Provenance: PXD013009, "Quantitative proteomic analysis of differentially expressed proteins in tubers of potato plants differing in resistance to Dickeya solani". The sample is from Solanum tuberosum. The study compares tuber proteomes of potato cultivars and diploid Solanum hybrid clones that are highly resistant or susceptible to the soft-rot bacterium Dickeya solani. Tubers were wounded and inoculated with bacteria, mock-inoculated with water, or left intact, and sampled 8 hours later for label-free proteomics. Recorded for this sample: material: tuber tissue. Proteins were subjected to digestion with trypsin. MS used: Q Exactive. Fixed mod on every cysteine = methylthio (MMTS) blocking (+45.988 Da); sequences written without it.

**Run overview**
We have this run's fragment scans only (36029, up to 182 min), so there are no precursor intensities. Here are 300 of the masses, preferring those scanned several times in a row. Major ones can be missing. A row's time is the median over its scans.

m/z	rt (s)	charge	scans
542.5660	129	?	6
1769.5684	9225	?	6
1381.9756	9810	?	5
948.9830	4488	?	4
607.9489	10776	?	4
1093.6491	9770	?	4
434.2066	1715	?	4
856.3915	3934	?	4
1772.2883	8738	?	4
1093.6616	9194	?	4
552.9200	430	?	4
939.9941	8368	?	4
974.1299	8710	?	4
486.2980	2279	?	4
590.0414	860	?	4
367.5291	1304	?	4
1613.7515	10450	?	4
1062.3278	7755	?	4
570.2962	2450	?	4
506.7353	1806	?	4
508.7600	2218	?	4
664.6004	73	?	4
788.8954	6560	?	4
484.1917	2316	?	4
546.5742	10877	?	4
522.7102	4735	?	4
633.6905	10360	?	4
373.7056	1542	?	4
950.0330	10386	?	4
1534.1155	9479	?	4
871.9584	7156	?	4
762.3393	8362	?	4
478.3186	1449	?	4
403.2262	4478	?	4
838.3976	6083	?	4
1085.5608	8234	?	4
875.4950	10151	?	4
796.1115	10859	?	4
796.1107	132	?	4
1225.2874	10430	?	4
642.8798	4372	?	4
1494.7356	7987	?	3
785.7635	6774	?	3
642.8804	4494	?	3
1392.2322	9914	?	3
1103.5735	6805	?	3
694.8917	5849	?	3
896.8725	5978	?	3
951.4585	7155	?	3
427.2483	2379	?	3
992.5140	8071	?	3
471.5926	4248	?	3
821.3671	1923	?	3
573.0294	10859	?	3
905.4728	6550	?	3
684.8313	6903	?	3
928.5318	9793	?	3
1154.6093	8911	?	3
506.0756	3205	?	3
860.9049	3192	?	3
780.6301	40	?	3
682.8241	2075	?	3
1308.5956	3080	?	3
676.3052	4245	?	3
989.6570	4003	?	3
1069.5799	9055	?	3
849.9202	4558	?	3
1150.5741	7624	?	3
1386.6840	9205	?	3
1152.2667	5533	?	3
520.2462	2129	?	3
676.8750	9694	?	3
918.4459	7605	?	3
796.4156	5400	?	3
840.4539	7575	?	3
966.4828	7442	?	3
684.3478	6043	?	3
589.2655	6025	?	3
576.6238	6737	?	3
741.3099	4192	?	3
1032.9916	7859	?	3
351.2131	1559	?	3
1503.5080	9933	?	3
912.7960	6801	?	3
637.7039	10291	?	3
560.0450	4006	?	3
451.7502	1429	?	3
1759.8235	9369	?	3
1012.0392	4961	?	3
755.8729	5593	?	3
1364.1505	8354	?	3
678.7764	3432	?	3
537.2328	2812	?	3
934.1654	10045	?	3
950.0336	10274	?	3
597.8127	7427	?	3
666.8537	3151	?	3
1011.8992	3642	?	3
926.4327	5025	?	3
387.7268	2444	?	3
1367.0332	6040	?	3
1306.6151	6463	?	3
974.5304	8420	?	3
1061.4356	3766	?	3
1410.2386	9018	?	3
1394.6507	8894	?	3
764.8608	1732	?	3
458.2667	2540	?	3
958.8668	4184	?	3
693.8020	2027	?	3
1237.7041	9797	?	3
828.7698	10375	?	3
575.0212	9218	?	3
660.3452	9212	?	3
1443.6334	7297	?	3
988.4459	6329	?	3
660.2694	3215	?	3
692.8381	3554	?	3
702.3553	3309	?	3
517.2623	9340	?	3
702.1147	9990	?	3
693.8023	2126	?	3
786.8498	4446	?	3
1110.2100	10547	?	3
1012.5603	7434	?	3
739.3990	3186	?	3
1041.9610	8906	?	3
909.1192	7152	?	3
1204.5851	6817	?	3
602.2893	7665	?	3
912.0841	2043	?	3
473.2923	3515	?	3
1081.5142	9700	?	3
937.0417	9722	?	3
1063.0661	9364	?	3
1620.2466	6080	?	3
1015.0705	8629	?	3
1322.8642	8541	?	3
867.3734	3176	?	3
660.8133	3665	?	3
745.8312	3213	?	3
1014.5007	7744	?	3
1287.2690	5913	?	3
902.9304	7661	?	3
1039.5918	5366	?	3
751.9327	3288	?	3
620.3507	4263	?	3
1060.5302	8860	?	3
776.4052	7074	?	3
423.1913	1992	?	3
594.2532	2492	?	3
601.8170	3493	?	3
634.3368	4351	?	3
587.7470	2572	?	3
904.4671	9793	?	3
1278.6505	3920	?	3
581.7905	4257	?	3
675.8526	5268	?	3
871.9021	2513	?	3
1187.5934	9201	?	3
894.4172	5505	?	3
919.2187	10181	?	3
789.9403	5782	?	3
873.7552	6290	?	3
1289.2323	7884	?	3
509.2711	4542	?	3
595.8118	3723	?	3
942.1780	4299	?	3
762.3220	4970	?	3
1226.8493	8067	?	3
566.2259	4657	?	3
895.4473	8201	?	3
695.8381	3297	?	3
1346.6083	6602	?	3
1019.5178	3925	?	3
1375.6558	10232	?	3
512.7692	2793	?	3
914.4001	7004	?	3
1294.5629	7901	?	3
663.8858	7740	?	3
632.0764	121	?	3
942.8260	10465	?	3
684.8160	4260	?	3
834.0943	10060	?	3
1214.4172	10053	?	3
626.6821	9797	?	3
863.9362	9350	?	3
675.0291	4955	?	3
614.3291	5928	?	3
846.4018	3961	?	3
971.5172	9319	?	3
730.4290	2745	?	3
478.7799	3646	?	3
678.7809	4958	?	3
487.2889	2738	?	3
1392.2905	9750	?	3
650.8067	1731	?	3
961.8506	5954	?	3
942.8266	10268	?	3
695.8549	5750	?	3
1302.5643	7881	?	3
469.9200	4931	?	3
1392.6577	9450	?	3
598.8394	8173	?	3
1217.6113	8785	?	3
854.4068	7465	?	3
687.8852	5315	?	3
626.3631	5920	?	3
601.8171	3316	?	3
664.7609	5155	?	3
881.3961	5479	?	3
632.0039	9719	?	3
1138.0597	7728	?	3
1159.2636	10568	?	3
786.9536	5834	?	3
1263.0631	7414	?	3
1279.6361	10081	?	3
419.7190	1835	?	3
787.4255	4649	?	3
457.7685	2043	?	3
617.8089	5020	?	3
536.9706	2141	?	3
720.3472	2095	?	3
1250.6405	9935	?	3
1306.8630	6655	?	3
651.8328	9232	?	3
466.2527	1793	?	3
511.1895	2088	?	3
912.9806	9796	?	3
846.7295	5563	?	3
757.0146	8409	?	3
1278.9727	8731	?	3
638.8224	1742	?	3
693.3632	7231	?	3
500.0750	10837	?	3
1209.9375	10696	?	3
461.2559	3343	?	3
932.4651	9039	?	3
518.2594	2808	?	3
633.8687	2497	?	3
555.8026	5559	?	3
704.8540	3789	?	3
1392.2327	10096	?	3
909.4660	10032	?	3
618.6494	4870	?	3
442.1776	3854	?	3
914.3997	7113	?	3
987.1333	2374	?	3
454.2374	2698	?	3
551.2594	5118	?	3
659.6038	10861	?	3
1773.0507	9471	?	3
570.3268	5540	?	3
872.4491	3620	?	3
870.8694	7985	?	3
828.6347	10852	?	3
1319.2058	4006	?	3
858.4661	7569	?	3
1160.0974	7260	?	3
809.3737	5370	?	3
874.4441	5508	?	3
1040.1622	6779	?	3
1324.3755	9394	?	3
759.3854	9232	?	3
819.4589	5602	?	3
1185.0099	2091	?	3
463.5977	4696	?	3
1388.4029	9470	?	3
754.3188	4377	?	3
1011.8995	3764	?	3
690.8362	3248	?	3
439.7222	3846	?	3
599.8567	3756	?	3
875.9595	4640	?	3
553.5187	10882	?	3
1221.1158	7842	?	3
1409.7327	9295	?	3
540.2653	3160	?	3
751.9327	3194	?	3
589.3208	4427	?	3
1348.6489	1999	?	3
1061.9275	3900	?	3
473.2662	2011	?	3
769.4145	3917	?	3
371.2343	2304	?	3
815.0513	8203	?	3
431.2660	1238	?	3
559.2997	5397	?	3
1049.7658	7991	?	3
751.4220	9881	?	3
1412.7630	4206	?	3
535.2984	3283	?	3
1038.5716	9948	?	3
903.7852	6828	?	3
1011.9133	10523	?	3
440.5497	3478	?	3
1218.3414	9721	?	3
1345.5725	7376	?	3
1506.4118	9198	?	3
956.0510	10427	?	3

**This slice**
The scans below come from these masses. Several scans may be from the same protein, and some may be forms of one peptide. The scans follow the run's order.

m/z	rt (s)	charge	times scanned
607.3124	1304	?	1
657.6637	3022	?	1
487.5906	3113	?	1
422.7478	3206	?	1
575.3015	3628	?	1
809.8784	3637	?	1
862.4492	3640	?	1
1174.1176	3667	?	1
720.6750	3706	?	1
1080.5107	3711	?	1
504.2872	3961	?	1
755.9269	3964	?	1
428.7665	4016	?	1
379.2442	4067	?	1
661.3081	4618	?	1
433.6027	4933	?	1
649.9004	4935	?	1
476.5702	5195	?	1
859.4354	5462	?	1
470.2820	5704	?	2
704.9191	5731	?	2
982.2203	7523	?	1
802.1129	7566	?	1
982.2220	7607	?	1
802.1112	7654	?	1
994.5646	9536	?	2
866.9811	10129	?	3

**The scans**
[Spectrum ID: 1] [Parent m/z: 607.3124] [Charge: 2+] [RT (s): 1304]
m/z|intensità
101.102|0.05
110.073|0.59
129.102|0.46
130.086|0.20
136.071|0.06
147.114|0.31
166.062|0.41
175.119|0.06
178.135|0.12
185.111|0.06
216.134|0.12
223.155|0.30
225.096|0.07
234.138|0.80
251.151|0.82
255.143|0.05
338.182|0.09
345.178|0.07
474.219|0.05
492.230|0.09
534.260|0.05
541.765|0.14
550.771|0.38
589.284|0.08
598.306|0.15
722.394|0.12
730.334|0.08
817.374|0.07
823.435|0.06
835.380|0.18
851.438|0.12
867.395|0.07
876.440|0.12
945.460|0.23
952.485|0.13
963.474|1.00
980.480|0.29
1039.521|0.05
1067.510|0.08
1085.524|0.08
Peptide call: LHSLRDEESK (0.99)
Peak annotations: 963.474 (y8); 251.151 (b2); 110.073 (imm. H); 129.102 (y1-18); 550.771 (y9^2); 147.114 (y1); 223.155 (a2); 980.480 (b8); 945.460 (y8-18); 130.086 (y1-17); 598.306 (prec-18^2); 541.765 (y9-18^2); 952.485 (a8); 216.134 (y2-18); 722.394 (b6); 876.440 (y7); 851.438 (b7); 338.182 (b3); 492.230 (y4); 1067.510 (b9); 345.178 (y3-18); 1039.521 (a9); 474.219 (y4-18); 534.260 (b9^2)

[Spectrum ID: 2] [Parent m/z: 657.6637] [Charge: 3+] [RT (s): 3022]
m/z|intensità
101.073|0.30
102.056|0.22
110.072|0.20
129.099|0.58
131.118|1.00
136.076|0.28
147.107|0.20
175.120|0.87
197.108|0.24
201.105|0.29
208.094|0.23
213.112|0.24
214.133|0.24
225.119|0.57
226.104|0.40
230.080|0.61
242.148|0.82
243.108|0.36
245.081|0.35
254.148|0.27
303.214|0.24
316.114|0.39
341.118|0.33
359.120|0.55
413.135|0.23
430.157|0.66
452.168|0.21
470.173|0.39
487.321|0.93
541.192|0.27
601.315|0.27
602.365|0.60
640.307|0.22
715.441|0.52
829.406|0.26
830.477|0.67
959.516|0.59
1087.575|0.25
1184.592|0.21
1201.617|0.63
Peptide call: IQNDEAVNQEDIDALKR (0.99)
Peak annotations: 175.120 (y1); 242.148 (b2); 830.477 (y7); 430.157 (int. NDEA); 1201.617 (y10); 602.365 (y5); 959.516 (y8); 359.120 (int. NDE); 715.441 (y6); 316.114 (int. DEA); 601.315 (y10^2); 1087.575 (y9); 303.214 (y2); 102.056 (imm. E); 1184.592 (y10-17)

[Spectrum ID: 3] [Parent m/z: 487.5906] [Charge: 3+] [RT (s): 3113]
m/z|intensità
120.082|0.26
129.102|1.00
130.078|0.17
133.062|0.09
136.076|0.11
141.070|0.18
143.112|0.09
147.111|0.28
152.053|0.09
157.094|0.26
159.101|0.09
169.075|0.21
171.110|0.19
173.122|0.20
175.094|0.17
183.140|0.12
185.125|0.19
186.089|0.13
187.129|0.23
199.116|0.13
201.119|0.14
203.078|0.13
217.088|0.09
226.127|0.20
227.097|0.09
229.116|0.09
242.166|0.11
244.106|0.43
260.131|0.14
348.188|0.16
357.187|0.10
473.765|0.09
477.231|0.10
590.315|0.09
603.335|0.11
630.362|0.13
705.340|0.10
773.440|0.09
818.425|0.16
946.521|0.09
Peptide call: ANDTIKLDLESNK (0.99)
Peak annotations: 129.102 (y1-18); 147.111 (y1); 818.425 (y7); 348.188 (y3); 186.089 (b2); 705.340 (y6); 477.231 (y4); 946.521 (y8); 590.315 (y5); 473.765 (y8^2)

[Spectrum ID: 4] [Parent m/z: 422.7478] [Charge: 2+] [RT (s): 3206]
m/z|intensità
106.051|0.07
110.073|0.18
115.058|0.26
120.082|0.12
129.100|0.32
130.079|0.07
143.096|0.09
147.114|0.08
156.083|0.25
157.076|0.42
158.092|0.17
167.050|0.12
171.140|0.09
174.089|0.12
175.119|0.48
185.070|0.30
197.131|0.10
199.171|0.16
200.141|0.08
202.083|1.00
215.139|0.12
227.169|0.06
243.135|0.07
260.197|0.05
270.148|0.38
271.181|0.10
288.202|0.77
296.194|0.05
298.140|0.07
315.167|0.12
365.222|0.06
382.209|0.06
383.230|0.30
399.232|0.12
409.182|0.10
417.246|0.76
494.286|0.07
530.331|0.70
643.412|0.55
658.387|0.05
Peptide call: NSLIELR (0.30); else NSILELR (0.30); else NSLLELR (0.30)
These differ only by I and L, which have the same mass.
Peak annotations (best match): 202.083 (b2); 288.202 (y2); 417.246 (y3); 530.331 (y4); 643.412 (y5); 175.119 (y1); 158.092 (y1-17); 215.139 (int. IE-28); 399.232 (y3-18); 315.167 (b3); 174.089 (a2); 243.135 (int. IE); 298.140 (b3-17)

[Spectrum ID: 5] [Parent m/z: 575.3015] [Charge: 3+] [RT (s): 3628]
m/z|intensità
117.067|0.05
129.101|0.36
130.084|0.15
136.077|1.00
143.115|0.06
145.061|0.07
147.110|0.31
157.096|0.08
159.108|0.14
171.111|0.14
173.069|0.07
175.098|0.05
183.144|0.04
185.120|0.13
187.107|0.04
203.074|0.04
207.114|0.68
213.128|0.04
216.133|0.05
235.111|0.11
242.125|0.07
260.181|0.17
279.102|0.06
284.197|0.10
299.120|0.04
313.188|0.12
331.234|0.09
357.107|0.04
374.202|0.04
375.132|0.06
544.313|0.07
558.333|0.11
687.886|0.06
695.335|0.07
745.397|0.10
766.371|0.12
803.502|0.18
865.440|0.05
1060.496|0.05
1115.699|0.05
Peptide call: AYDGSDPSKPIYVAIK (0.90)
Peak annotations: 136.077 (imm. Y); 207.114 (a2); 129.101 (y1-18); 147.110 (y1); 803.502 (y7); 171.111 (int. VA); 313.188 (int. PSK); 235.111 (b2); 745.397 (y14^2); 284.197 (int. VAI); 331.234 (y3); 145.061 (int. GS); 544.313 (int. PIYVA); 687.886 (y13^2); 117.067 (int. GS-28); 216.133 (int. SK)

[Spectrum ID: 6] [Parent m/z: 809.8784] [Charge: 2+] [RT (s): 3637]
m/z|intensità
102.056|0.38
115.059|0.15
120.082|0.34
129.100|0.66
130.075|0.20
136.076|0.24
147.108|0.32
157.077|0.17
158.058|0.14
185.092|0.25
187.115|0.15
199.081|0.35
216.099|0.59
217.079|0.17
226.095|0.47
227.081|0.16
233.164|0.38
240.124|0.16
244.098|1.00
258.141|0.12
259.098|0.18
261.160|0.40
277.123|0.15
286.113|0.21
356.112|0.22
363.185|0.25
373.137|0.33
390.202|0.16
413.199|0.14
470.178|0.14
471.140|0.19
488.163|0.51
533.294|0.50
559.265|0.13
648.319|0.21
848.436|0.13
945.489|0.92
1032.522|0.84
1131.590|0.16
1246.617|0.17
Peptide call: NEEDVSPSLDGLSEK (0.99)
Peak annotations: 945.489 (y9); 1032.522 (y10); 216.099 (a2); 488.163 (b4); 533.294 (y5); 102.056 (imm. E); 373.137 (b3); 185.092 (int. SP); 363.185 (y3); 356.112 (b3-17); 648.319 (y6); 471.140 (b4-17); 1246.617 (y12); 1131.590 (y11); 848.436 (y8)

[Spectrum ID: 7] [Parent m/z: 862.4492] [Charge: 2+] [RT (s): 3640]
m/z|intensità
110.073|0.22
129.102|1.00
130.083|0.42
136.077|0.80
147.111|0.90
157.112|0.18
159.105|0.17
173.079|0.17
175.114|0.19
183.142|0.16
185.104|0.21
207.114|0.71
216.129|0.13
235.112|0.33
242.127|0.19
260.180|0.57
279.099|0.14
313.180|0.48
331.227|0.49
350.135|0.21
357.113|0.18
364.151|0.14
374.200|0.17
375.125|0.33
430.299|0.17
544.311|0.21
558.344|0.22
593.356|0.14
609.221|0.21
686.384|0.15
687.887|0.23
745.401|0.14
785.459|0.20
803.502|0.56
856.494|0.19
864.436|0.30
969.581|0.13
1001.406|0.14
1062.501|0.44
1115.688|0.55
The same neutral mass as scan 5, at another charge and at about the same time. Recurring here: scan 5's b2, y1, y7, y13^2 and y14^2.
Peptide call: AYDGSDPSKPIYVAIK (0.90)
Peak annotations: 129.102 (y1-18); 147.111 (y1); 136.077 (imm. Y); 207.114 (a2); 803.502 (y7); 1115.688 (y10); 235.112 (b2); 687.887 (y13^2); 558.344 (y10^2); 350.135 (b3); 544.311 (int. PIYVA); 609.221 (b6); 430.299 (y4); 686.384 (int. PSKPIY); 593.356 (y5); 1001.406 (b10-17); 279.099 (int. YD); 745.401 (y14^2)

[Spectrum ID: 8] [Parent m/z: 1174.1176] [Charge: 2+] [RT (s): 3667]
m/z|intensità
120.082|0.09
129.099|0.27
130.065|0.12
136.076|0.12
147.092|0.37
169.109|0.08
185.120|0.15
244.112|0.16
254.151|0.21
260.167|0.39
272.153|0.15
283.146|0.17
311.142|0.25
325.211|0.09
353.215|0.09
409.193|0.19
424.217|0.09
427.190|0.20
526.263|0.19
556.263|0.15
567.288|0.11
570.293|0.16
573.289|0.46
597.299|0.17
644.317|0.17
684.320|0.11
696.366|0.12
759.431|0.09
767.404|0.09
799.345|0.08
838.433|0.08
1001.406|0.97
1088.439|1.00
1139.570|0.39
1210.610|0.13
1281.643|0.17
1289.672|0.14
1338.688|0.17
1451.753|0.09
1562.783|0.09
Peptide call: LASVPSGGGAVAVAAPAGGAAAAPAEEK (0.60)
Peak annotations: 573.289 (y5); 1139.570 (y13); 254.151 (b3-18); 597.299 (y14-17^2); 1281.643 (y15); 556.263 (y5-17); 1210.610 (y14); 767.404 (y18-17^2); 1451.753 (y17); 353.215 (b4-18)

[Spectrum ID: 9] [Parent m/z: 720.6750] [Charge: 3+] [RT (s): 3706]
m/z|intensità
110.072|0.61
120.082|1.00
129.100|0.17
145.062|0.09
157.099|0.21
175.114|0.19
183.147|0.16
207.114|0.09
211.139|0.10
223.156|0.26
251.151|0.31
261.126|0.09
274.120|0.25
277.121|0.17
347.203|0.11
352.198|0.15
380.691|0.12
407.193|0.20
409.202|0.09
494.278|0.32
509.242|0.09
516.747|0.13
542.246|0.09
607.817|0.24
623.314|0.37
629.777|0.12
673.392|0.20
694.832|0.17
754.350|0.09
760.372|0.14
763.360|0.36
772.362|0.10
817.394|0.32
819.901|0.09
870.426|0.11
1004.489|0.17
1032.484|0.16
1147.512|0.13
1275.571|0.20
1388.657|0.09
Peptide call: GSFETLHIQDSQGHEFATR (0.99)
Peak annotations: 120.082 (imm. F); 110.072 (imm. H); 623.314 (y5); 763.360 (y13^2); 817.394 (y7); 251.151 (int. LH); 223.156 (int. LH-28); 274.120 (b3-18); 1275.571 (y11); 694.832 (y12^2); 1032.484 (y9); 352.198 (int. TLH); 760.372 (y6); 1147.512 (y10); 516.747 (y9^2); 629.777 (y11-17^2); 380.691 (y6^2); 870.426 (y15^2); 347.203 (y3); 772.362 (b7); 819.901 (y14^2); 1388.657 (y12); 754.350 (b7-18); 145.062 (b2); 409.202 (y7^2)

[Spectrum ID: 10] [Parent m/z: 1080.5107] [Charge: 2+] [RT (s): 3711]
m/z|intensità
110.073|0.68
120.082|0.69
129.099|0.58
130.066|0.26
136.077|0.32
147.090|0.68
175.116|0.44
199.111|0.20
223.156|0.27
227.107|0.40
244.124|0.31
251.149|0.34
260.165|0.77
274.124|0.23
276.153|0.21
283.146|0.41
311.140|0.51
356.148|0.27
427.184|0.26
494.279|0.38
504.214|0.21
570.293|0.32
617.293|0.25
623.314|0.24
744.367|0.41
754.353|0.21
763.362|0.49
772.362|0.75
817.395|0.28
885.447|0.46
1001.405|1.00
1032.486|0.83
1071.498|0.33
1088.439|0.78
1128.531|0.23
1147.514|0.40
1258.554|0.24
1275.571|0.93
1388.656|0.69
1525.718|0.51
The same neutral mass as scan 9, in a different charge state and at about the same time. Shared peaks include that scan's b7, y5, y7, y9, y10, y11, y12 and y13^2.
Peptide call: GSFETLHIQDSQGHEFATR (0.99)
Peak annotations: 1275.571 (y11); 1032.486 (y9); 772.362 (b7); 1388.656 (y12); 120.082 (imm. F); 110.073 (imm. H); 1525.718 (y13); 763.362 (y13^2); 885.447 (b8); 175.116 (y1); 744.367 (a7); 1147.514 (y10); 251.149 (int. LH); 1071.498 (prec-18^2); 817.395 (y7); 223.156 (int. LH-28); 617.293 (b6-18); 1258.554 (y11-17); 623.314 (y5); 1128.531 (b10); 504.214 (b5-18); 754.353 (b7-18)

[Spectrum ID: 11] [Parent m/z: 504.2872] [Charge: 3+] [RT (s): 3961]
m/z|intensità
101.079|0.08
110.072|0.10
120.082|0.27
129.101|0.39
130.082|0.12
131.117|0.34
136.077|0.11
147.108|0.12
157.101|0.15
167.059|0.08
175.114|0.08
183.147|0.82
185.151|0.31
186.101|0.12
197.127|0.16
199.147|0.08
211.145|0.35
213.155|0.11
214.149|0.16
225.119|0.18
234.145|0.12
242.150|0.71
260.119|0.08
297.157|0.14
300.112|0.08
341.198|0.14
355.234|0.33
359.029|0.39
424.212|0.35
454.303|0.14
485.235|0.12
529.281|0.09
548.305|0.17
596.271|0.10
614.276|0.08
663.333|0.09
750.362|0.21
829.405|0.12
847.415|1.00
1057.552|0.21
Peptide call: IQLVPLPSDGKESK (0.99)
Peak annotations: 847.415 (y8); 242.150 (b2); 129.101 (y1-18); 424.212 (y8^2); 211.145 (int. PL); 355.234 (b3); 1057.552 (y10); 750.362 (y7); 548.305 (y5); 197.127 (int. VP); 454.303 (b4); 829.405 (y8-18); 485.235 (int. PSDGK); 234.145 (y2); 663.333 (y6); 529.281 (y10^2); 614.276 (int. PSDGKE)

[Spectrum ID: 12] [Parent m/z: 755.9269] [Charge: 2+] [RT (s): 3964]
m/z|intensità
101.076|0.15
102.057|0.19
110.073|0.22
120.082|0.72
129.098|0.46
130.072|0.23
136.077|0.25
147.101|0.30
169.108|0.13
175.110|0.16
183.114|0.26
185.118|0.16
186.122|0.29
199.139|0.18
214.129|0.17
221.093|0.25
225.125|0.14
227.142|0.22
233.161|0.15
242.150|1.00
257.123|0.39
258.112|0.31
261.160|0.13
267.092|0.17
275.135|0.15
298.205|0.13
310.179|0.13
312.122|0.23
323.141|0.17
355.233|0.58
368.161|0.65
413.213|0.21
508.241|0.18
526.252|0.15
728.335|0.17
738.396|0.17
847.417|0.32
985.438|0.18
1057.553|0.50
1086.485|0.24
The same neutral mass as scan 11, in a different charge state and at about the same time. Recurring here: scan 11's b2, b3, y8 and y10.
Peptide call: IQLVPLPSDGKESK (0.90)
Peak annotations: 242.150 (b2); 355.233 (b3); 1057.553 (y10); 847.417 (y8); 225.125 (b2-17)

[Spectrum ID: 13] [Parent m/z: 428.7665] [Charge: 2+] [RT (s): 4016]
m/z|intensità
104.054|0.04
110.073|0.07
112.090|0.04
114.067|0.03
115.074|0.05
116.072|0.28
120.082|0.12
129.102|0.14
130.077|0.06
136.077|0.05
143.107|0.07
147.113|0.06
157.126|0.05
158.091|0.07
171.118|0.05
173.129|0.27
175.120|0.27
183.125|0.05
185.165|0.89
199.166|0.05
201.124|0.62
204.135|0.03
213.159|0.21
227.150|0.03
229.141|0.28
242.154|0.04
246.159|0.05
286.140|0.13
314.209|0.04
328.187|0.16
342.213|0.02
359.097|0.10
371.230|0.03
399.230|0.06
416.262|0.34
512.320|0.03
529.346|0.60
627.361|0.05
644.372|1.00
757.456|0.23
Peptide call: VLDLGIAR (0.95)
Peak annotations: 644.372 (y6); 185.165 (a2); 529.346 (y5); 416.262 (y4); 175.120 (y1); 757.456 (y7); 213.159 (b2); 328.187 (b3); 286.140 (int. DLG); 158.091 (y1-17); 399.230 (y4-17); 246.159 (y2); 512.320 (y5-17); 342.213 (y3-17)

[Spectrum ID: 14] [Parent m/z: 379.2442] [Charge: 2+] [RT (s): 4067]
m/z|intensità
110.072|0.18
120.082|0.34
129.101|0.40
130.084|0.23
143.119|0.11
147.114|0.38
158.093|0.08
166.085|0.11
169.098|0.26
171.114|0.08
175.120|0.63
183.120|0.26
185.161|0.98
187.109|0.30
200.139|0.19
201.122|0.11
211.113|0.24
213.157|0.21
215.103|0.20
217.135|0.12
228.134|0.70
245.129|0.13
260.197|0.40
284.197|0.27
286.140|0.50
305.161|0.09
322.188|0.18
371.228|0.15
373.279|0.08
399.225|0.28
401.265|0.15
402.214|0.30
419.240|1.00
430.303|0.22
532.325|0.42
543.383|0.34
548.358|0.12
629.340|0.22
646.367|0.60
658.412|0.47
Peptide call: VDLGLIK (0.95)
Peak annotations: 286.140 (int. DLG); 658.412 (y6); 260.197 (y2); 129.101 (y1-18); 147.114 (y1); 543.383 (y5); 187.109 (a2); 399.225 (int. DLGL); 284.197 (int. LGL); 130.084 (y1-17); 430.303 (y4); 215.103 (b2); 373.279 (y3)

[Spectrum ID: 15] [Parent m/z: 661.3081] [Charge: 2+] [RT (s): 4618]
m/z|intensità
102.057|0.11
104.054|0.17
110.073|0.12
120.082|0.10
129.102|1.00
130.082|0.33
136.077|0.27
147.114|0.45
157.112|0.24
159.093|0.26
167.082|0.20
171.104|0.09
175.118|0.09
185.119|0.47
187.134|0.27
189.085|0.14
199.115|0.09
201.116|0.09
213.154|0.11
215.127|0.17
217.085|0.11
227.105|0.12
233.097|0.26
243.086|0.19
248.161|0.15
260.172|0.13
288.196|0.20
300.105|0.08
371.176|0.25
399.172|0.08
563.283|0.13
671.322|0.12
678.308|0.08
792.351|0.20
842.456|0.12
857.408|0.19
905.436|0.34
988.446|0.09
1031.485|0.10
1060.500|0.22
Peptide call: EMGVLNDWETK (0.99)
Peak annotations: 129.102 (y1-18); 147.114 (y1); 905.436 (y7); 233.097 (a2); 159.093 (imm. W); 792.351 (y6); 104.054 (imm. M); 248.161 (y2); 563.283 (y4); 102.057 (a1); 300.105 (b3-18); 399.172 (b4-18); 678.308 (y5)

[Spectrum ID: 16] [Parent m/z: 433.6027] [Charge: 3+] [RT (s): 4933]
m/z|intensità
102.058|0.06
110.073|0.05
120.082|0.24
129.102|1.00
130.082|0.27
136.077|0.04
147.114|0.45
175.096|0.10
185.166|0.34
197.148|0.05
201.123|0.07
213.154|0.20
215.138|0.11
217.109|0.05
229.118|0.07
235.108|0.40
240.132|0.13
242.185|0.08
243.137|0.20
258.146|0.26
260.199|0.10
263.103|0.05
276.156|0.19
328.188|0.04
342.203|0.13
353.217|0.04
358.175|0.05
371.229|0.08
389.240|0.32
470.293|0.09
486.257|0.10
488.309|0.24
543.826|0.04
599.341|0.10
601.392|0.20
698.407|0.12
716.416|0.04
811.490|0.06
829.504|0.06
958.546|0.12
Peptide call: VLKELDLVLEK (0.99)
Peak annotations: 129.102 (y1-18); 147.114 (y1); 185.166 (a2); 389.240 (y3); 258.146 (y2-18); 488.309 (y4); 601.392 (y5); 276.156 (y2); 342.203 (int. LDL); 698.407 (b6); 958.546 (y8); 486.257 (int. KELD); 470.293 (b4); 371.229 (y3-18); 242.185 (int. LK); 229.118 (int. LD); 201.123 (int. LD-28); 829.504 (y7); 811.490 (b7); 543.826 (y9^2); 328.188 (int. DLV); 716.416 (y6)

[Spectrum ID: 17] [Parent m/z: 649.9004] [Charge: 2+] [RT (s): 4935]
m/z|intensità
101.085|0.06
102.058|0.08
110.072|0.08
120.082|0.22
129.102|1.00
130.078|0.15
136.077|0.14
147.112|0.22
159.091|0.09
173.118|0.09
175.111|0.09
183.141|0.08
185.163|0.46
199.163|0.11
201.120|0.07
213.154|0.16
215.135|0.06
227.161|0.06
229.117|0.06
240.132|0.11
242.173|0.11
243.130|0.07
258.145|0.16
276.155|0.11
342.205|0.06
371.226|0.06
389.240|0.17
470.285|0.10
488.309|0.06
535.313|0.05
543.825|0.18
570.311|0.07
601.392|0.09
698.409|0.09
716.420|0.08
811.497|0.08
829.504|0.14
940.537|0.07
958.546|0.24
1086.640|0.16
Same neutral mass as scan 16, in a different charge state and at about the same time. The peaks in common include that scan's y2, y3, y4, y5, y6, y7, y8 and y9^2.
Peptide call: VLKELDLVLEK (0.99)
Peak annotations: 129.102 (y1-18); 185.163 (a2); 958.546 (y8); 147.112 (y1); 543.825 (y9^2); 389.240 (y3); 1086.640 (y9); 258.145 (y2-18); 829.504 (y7); 276.155 (y2); 698.409 (b6); 601.392 (y5); 716.420 (y6); 811.497 (b7); 940.537 (y8-18); 229.117 (int. LD); 488.309 (y4); 371.226 (y3-18); 342.205 (int. LDL); 535.313 (y9-17^2)

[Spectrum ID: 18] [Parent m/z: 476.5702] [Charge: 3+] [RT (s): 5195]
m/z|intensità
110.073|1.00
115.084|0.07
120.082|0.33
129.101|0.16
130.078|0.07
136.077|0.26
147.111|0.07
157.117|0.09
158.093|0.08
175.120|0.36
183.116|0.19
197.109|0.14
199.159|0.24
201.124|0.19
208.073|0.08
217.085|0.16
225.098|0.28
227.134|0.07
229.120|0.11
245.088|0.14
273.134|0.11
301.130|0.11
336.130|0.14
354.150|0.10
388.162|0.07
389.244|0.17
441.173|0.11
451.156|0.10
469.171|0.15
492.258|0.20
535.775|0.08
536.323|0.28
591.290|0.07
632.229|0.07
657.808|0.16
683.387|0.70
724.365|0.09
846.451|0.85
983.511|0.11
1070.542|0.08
Peptide call: LDESHYFFTLR (0.99)
Peak annotations: 110.073 (imm. H); 846.451 (y6); 683.387 (y5); 175.120 (y1); 120.082 (imm. F); 536.323 (y4); 225.098 (int. SH); 136.077 (imm. Y); 492.258 (y7^2); 201.124 (a2); 657.808 (y10^2); 469.171 (int. DESH); 229.120 (b2); 983.511 (y7); 301.130 (int. HY); 273.134 (int. HY-28); 158.093 (y1-17); 1070.542 (y8); 535.775 (y8^2); 388.162 (int. SHY); 591.290 (y9-18^2)

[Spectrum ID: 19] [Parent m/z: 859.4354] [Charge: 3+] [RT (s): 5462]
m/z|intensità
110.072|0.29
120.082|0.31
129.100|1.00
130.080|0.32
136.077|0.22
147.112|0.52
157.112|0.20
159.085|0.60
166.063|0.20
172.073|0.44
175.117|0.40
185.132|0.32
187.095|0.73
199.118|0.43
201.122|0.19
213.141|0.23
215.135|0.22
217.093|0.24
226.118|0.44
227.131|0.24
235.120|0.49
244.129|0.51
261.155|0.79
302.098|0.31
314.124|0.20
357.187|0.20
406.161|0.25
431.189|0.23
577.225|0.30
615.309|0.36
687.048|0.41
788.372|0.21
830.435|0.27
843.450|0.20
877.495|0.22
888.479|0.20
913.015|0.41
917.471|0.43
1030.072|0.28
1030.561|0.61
Peptide call: DADTDPHAASRPVELIGTLENINK (0.90)
Peak annotations: 261.155 (y2); 147.112 (y1); 244.129 (y2-17); 913.015 (y17^2); 302.098 (b3); 110.072 (imm. H); 1030.072 (y19^2); 877.495 (y16^2); 788.372 (b15^2); 888.479 (y8)

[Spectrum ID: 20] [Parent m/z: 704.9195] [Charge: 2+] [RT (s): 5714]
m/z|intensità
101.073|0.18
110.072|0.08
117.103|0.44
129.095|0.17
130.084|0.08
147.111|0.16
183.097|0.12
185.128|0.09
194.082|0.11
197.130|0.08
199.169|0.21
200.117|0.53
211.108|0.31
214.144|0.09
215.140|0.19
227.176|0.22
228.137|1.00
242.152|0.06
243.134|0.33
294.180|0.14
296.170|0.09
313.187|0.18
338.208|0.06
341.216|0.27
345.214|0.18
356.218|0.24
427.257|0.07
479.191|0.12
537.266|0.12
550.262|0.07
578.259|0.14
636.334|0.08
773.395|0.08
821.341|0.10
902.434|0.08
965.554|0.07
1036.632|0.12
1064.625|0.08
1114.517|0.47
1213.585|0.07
Peptide call: LRWPELIGVPTK (0.90)
Peak annotations: 345.214 (y3); 147.111 (y1); 1036.632 (a9); 130.084 (y1-17); 1064.625 (b9); 427.257 (y4-17); 965.554 (b8)
Probably mixed in: VQLLEIAQVPDEHVNEFK (3+, m/z 703.37): 294.180 (y2); 341.216 (b3); 537.266 (y4); 636.334 (y5); 773.395 (y6); 902.434 (y7); 1114.517 (y9); 1213.585 (y10)

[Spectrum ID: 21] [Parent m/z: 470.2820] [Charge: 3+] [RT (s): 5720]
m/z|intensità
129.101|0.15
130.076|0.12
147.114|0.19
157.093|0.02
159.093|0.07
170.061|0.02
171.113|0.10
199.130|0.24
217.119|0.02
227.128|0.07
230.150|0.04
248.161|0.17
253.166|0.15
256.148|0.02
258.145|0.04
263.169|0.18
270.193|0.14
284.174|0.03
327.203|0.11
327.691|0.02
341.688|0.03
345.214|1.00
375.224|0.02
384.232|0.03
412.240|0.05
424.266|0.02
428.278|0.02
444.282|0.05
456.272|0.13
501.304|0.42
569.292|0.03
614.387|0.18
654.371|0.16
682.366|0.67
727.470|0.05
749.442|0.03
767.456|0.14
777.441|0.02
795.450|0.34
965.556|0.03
Same neutral mass as scan 20, in a different charge state and at about the same time. Recurring here: scan 20's b8, y1 and y3.
Peptide call: LRWPELIGVPTK (0.99)
Peak annotations: 345.214 (y3); 682.366 (b5); 501.304 (y5); 795.450 (b6); 147.114 (y1); 614.387 (y6); 248.161 (y2); 654.371 (a5); 253.166 (b2-17); 129.101 (y1-18); 767.456 (a6); 270.193 (b2); 456.272 (b3); 327.203 (y3-18); 171.113 (int. IG); 159.093 (imm. W); 444.282 (y4); 727.470 (y7); 230.150 (y2-18); 965.556 (b8); 341.688 (b5^2); 428.278 (a3); 777.441 (b6-18)

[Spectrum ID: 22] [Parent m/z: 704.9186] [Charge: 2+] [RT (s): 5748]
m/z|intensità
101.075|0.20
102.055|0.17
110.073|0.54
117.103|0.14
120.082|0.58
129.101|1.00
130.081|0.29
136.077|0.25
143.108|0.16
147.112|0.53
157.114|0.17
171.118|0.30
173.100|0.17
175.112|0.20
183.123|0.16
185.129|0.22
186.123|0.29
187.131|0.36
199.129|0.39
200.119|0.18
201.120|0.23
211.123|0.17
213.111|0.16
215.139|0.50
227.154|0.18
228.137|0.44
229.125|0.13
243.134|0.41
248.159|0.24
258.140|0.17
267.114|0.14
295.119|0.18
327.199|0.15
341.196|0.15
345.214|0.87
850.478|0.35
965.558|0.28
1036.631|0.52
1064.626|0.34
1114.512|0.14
Same neutral mass as scan 21, in a different charge state and at about the same time. The peaks in common include that scan's b8, y1, y2 and y3.
Peptide call: LRWPELIGVPTK (0.90)
Peak annotations: 129.101 (y1-18); 345.214 (y3); 147.112 (y1); 1036.631 (a9); 1064.626 (b9); 965.558 (b8); 248.159 (y2); 102.055 (imm. E); 327.199 (y3-18)

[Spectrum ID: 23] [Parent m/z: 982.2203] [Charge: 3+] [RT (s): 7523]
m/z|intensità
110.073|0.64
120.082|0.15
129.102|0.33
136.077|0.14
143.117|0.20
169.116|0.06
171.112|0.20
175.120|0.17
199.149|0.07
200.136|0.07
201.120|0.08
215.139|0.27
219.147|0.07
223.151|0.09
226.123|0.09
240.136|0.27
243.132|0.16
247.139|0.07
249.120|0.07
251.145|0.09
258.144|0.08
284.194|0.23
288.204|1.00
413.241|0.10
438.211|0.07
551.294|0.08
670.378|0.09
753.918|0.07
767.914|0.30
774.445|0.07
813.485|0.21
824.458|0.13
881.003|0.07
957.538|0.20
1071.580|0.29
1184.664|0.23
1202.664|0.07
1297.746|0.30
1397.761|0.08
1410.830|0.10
Peptide call: GIIEKENSLISNVHILLNGSPVTLDIR (0.99)
Peak annotations: 288.204 (y2); 110.073 (imm. H); 767.914 (b14^2); 1297.746 (y12); 1071.580 (y10); 240.136 (int. EK-18); 215.139 (int. TL); 1184.664 (b11); 284.194 (b3); 813.485 (y7); 143.117 (a2); 957.538 (y9); 171.112 (b2); 175.120 (y1); 243.132 (int. IE); 824.458 (b15^2); 1410.830 (y13); 413.241 (b4); 670.378 (b6); 1397.761 (b13); 258.144 (int. EK); 881.003 (b16^2); 438.211 (int. SNVH); 774.445 (y14^2); 1202.664 (y22^2)

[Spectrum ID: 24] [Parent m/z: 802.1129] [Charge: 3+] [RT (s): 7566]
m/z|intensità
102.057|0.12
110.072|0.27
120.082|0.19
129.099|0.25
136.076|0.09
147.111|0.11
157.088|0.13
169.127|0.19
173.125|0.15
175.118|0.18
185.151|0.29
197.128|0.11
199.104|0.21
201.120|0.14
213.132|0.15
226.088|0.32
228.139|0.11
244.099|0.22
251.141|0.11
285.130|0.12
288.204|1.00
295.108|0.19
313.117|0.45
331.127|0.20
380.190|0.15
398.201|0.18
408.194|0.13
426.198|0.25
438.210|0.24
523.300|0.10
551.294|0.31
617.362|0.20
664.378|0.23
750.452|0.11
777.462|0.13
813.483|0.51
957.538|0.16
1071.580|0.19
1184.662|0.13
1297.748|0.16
Relative to scan 23, this peptide measures about 540.32 Da lighter. The peaks in common include that scan's y1, y2, y7, y9, y10 and y12.
Peptide call: ENSLISNVHILLNGSPVTLDIR (0.90)
Peak annotations: 288.204 (y2); 813.483 (y7); 313.117 (b3-18); 110.072 (imm. H); 426.198 (b4-18); 438.210 (int. SNVH); 617.362 (y5); 331.127 (b3); 1071.580 (y10); 175.118 (y1); 957.538 (y9); 1297.748 (y12); 1184.662 (y11); 102.057 (a1); 197.128 (int. PV)

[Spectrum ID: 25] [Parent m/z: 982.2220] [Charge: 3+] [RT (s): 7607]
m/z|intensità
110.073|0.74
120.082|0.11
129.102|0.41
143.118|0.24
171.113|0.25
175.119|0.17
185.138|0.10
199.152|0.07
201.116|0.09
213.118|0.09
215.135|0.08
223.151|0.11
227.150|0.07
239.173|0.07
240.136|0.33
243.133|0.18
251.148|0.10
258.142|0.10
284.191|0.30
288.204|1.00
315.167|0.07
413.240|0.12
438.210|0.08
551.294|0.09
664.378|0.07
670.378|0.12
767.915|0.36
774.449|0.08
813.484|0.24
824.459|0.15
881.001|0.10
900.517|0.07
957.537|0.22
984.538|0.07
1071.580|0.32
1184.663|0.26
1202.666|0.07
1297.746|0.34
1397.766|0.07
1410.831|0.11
Same precursor as scan 23. Shared peaks include scan 23's y2, y7, y9, y10, y12, y13, y14^2 and y22^2.
Peptide call: GIIEKENSLISNVHILLNGSPVTLDIR (0.99)
Peak annotations: 288.204 (y2); 110.073 (imm. H); 767.915 (b14^2); 1297.746 (y12); 1071.580 (y10); 1184.663 (b11); 171.113 (b2); 813.484 (y7); 143.118 (a2); 957.537 (y9); 243.133 (int. IE); 175.119 (y1); 824.459 (b15^2); 413.240 (b4); 670.378 (b6); 1410.831 (y13); 881.001 (b16^2); 438.210 (int. SNVH); 774.449 (y14^2); 900.517 (y8); 1397.766 (b13); 984.538 (b9); 1202.666 (y22^2); 315.167 (int. NSL)

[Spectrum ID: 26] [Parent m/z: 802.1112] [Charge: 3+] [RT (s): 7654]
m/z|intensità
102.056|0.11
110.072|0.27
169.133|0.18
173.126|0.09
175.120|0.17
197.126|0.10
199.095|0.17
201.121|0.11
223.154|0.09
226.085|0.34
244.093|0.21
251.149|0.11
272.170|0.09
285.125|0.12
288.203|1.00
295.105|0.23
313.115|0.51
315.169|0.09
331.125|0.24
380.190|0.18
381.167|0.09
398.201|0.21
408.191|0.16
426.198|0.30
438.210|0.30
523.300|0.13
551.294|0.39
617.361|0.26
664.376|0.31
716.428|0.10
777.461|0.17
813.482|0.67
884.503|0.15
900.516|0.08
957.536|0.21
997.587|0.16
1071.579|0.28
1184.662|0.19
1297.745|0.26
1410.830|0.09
Same precursor as scan 24. The peaks in common include scan 24's y1, y2, y5, y7, y9, y10, y11 and y12.
Peptide call: ENSLISNVHILLNGSPVTLDIR (0.99)
Peak annotations: 288.203 (y2); 813.482 (y7); 313.115 (b3-18); 226.085 (b2-18); 438.210 (int. SNVH); 426.198 (b4-18); 1071.579 (y10); 110.072 (imm. H); 617.361 (y5); 1297.745 (y12); 331.125 (b3); 244.093 (b2); 957.536 (y9); 1184.662 (y11); 175.120 (y1); 251.149 (int. HI); 102.056 (a1); 716.428 (y6); 223.154 (int. HI-28); 1410.830 (y13); 900.516 (y8)

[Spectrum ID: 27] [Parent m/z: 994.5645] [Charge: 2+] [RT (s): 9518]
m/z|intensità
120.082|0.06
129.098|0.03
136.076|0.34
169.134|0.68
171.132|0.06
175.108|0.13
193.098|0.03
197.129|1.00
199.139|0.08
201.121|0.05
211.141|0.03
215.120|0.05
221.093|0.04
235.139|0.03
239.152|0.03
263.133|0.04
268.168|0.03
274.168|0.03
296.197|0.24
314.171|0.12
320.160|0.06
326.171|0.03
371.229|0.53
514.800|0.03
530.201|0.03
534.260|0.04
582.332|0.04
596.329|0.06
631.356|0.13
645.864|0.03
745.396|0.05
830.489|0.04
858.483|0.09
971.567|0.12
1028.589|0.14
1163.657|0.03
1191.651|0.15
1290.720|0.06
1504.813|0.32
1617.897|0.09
Peptide call: VRLFDNILGYVVDIPVVG (0.99)
Peak annotations: 197.129 (int. PV); 169.134 (int. PV-28); 371.229 (y4); 136.076 (imm. Y); 1504.813 (b13); 296.197 (int. PVV); 1191.651 (b10); 1028.589 (b9); 631.356 (b5); 175.108 (y2); 314.171 (int. VVD); 971.567 (b8); 1617.897 (b14); 858.483 (b7); 596.329 (b10^2); 120.082 (imm. F); 320.160 (int. GYV); 1290.720 (b11); 745.396 (b6); 221.093 (int. GY); 830.489 (a7); 1163.657 (a10); 645.864 (b11^2); 326.171 (int. DIP); 514.800 (b9^2); 239.152 (b2-17); 193.098 (int. GY-28)

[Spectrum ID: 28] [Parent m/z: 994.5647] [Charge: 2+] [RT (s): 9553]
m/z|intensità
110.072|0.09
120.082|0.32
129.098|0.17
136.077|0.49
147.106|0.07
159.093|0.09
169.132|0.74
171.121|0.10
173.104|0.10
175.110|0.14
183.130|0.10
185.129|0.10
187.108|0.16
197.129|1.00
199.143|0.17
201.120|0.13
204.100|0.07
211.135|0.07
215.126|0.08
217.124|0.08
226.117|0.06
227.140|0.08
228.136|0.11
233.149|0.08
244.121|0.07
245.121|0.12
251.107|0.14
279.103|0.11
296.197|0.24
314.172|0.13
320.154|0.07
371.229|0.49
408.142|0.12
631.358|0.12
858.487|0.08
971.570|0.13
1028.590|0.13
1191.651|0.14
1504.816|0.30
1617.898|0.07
Same precursor as scan 27. Recurring here: scan 27's b7, b8, b9, b10, b13, b14, y2 and y4.
Peptide call: VRLFDNILGYVVDIPVVG (0.90)
Peak annotations: 371.229 (y4); 136.077 (imm. Y); 120.082 (imm. F); 1504.816 (b13); 296.197 (int. PVV); 175.110 (y2); 1191.651 (b10); 314.172 (int. VVD); 1028.590 (b9); 971.570 (b8); 631.358 (b5); 858.487 (b7); 1617.898 (b14)

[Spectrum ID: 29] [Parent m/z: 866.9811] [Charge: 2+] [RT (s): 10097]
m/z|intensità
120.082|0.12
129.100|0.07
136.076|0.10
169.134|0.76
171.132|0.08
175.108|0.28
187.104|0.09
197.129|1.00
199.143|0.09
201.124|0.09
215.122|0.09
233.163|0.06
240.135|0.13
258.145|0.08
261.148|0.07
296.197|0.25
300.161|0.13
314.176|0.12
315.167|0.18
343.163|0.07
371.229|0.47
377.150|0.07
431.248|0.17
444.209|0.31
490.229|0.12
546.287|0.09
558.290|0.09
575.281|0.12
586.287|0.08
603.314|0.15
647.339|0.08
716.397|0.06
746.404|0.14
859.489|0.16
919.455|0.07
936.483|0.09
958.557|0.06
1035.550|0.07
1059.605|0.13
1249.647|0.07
Relative to scan 27, the neutral mass is about 255.17 Da lighter. The peaks in common include scan 27's y2 and y4. Moved by the same mass: scan 27's b6 to 490.229 (b4 here), b7 to 603.314 (b5 here), b8 to 716.397 (b6 here), b10 to 936.483 (b8 here), b11 to 1035.550 (b9 here).
Peptide call: LFDNILGYVVDIPVVG (0.99)
Peak annotations: 371.229 (y4); 175.108 (y2); 296.197 (int. PVV); 603.314 (b5); 120.082 (imm. F); 490.229 (b4); 136.076 (imm. Y); 936.483 (b8); 586.287 (b5-17); 343.163 (int. DNI); 1249.647 (b11); 1035.550 (b9); 919.455 (b8-17); 716.397 (b6); 233.163 (a2)

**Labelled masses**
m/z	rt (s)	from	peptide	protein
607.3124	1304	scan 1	LHSLRDEESK	RPS4
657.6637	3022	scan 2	IQNDEAVNQEDIDALKR	phenylalanine--tRNA ligase (M1CC92)
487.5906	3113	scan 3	ANDTIKLDLESNK	RPS4
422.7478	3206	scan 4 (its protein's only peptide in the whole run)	NSLIELR (I or L uncertain)	SAM domain-containing protein (A0ABQ7VWZ6) (rests on one peptide)
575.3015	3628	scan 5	AYDGSDPSKPIYVAIK	Cytochrome b5 heme-binding domain-containing protein (A0ABQ7UVP6)
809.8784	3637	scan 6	NEEDVSPSLDGLSEK	Cytochrome b5 heme-binding domain-containing protein (A0ABQ7UVP6)
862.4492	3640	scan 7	AYDGSDPSKPIYVAIK	Cytochrome b5 heme-binding domain-containing protein (A0ABQ7UVP6)
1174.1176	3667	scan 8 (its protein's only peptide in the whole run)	LASVPSGGGAVAVAAPAGGAAAAPAEEK (uncertain)	Uncharacterized protein (A0ABQ7WJC5), if the peptide is right (rests on one peptide)
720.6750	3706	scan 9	GSFETLHIQDSQGHEFATR	RPS4
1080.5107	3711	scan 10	GSFETLHIQDSQGHEFATR	RPS4
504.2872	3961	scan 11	IQLVPLPSDGKESK	K Homology domain-containing protein (A0ABQ7WCM4)
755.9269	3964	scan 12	IQLVPLPSDGKESK	K Homology domain-containing protein (A0ABQ7WCM4)
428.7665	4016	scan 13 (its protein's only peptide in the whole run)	VLDLGIAR	Molybdopterin biosynthesis protein CNX1 (A0ABQ7WTP5) (rests on one peptide)
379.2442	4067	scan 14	VDLGLIK	phenylalanine--tRNA ligase (M1CC92)
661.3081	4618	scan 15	EMGVLNDWETK	Cytochrome b5 heme-binding domain-containing protein (A0ABQ7UVP6)
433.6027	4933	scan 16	VLKELDLVLEK	Senescence domain-containing protein (A0ABQ7TYJ0)
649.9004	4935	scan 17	VLKELDLVLEK	Senescence domain-containing protein (A0ABQ7TYJ0)
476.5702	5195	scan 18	LDESHYFFTLR	Senescence domain-containing protein (A0ABQ7TYJ0)
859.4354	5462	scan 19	DADTDPHAASRPVELIGTLENINK	K Homology domain-containing protein (A0ABQ7WCM4)
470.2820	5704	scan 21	LRWPELIGVPTK	Proteinase inhibitor 1 (Q00783)
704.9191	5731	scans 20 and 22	LRWPELIGVPTK	Proteinase inhibitor 1 (Q00783)
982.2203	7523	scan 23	GIIEKENSLISNVHILLNGSPVTLDIR	Proteinase inhibitor 1 (Q00783)
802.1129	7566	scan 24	ENSLISNVHILLNGSPVTLDIR	Proteinase inhibitor 1 (Q00783)
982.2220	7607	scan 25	GIIEKENSLISNVHILLNGSPVTLDIR	Proteinase inhibitor 1 (Q00783)
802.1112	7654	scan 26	ENSLISNVHILLNGSPVTLDIR	Proteinase inhibitor 1 (Q00783)
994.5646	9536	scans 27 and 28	VRLFDNILGYVVDIPVVG	Proteinase inhibitor 1 (Q00783)
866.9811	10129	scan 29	LFDNILGYVVDIPVVG	Proteinase inhibitor 1 (Q00783)

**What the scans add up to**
- Scans 1, 3, 9 and 10: 3 peptides of Small ribosomal subunit protein eS4 (RPS4, P46300). These scans cover residues 111-120, 156-168 and 203-221 of its 264 residues.
- Scans 2 and 14: 2 peptides of phenylalanine--tRNA ligase (LOC102598587, M1CC92). These scans cover residues 143-159 and 479-485 of its 494 residues.
- Scans 5, 6, 7 and 15: 3 peptides of Cytochrome b5 heme-binding domain-containing protein (KY290_026177, A0ABQ7UVP6). These scans cover residues 10-25 and 62-87 of its 100 residues.
- Scans 11, 12 and 19: 2 peptides of K Homology domain-containing protein (KY290_009234, A0ABQ7WCM4). These scans cover residues 255-278 and 345-358 of its 771 residues.
- Scans 16, 17 and 18: 2 peptides of Senescence domain-containing protein (KY290_038054, A0ABQ7TYJ0). These scans cover residues 133-143 and 173-183 of its 443 residues.
- Scans 20, 21, 22, 23, 24, 25, 26, 27, 28 and 29: 5 peptides of Proteinase inhibitor 1 (Q00783). These scans cover residues 45-56, 60-86 and 90-107 of its 107 residues.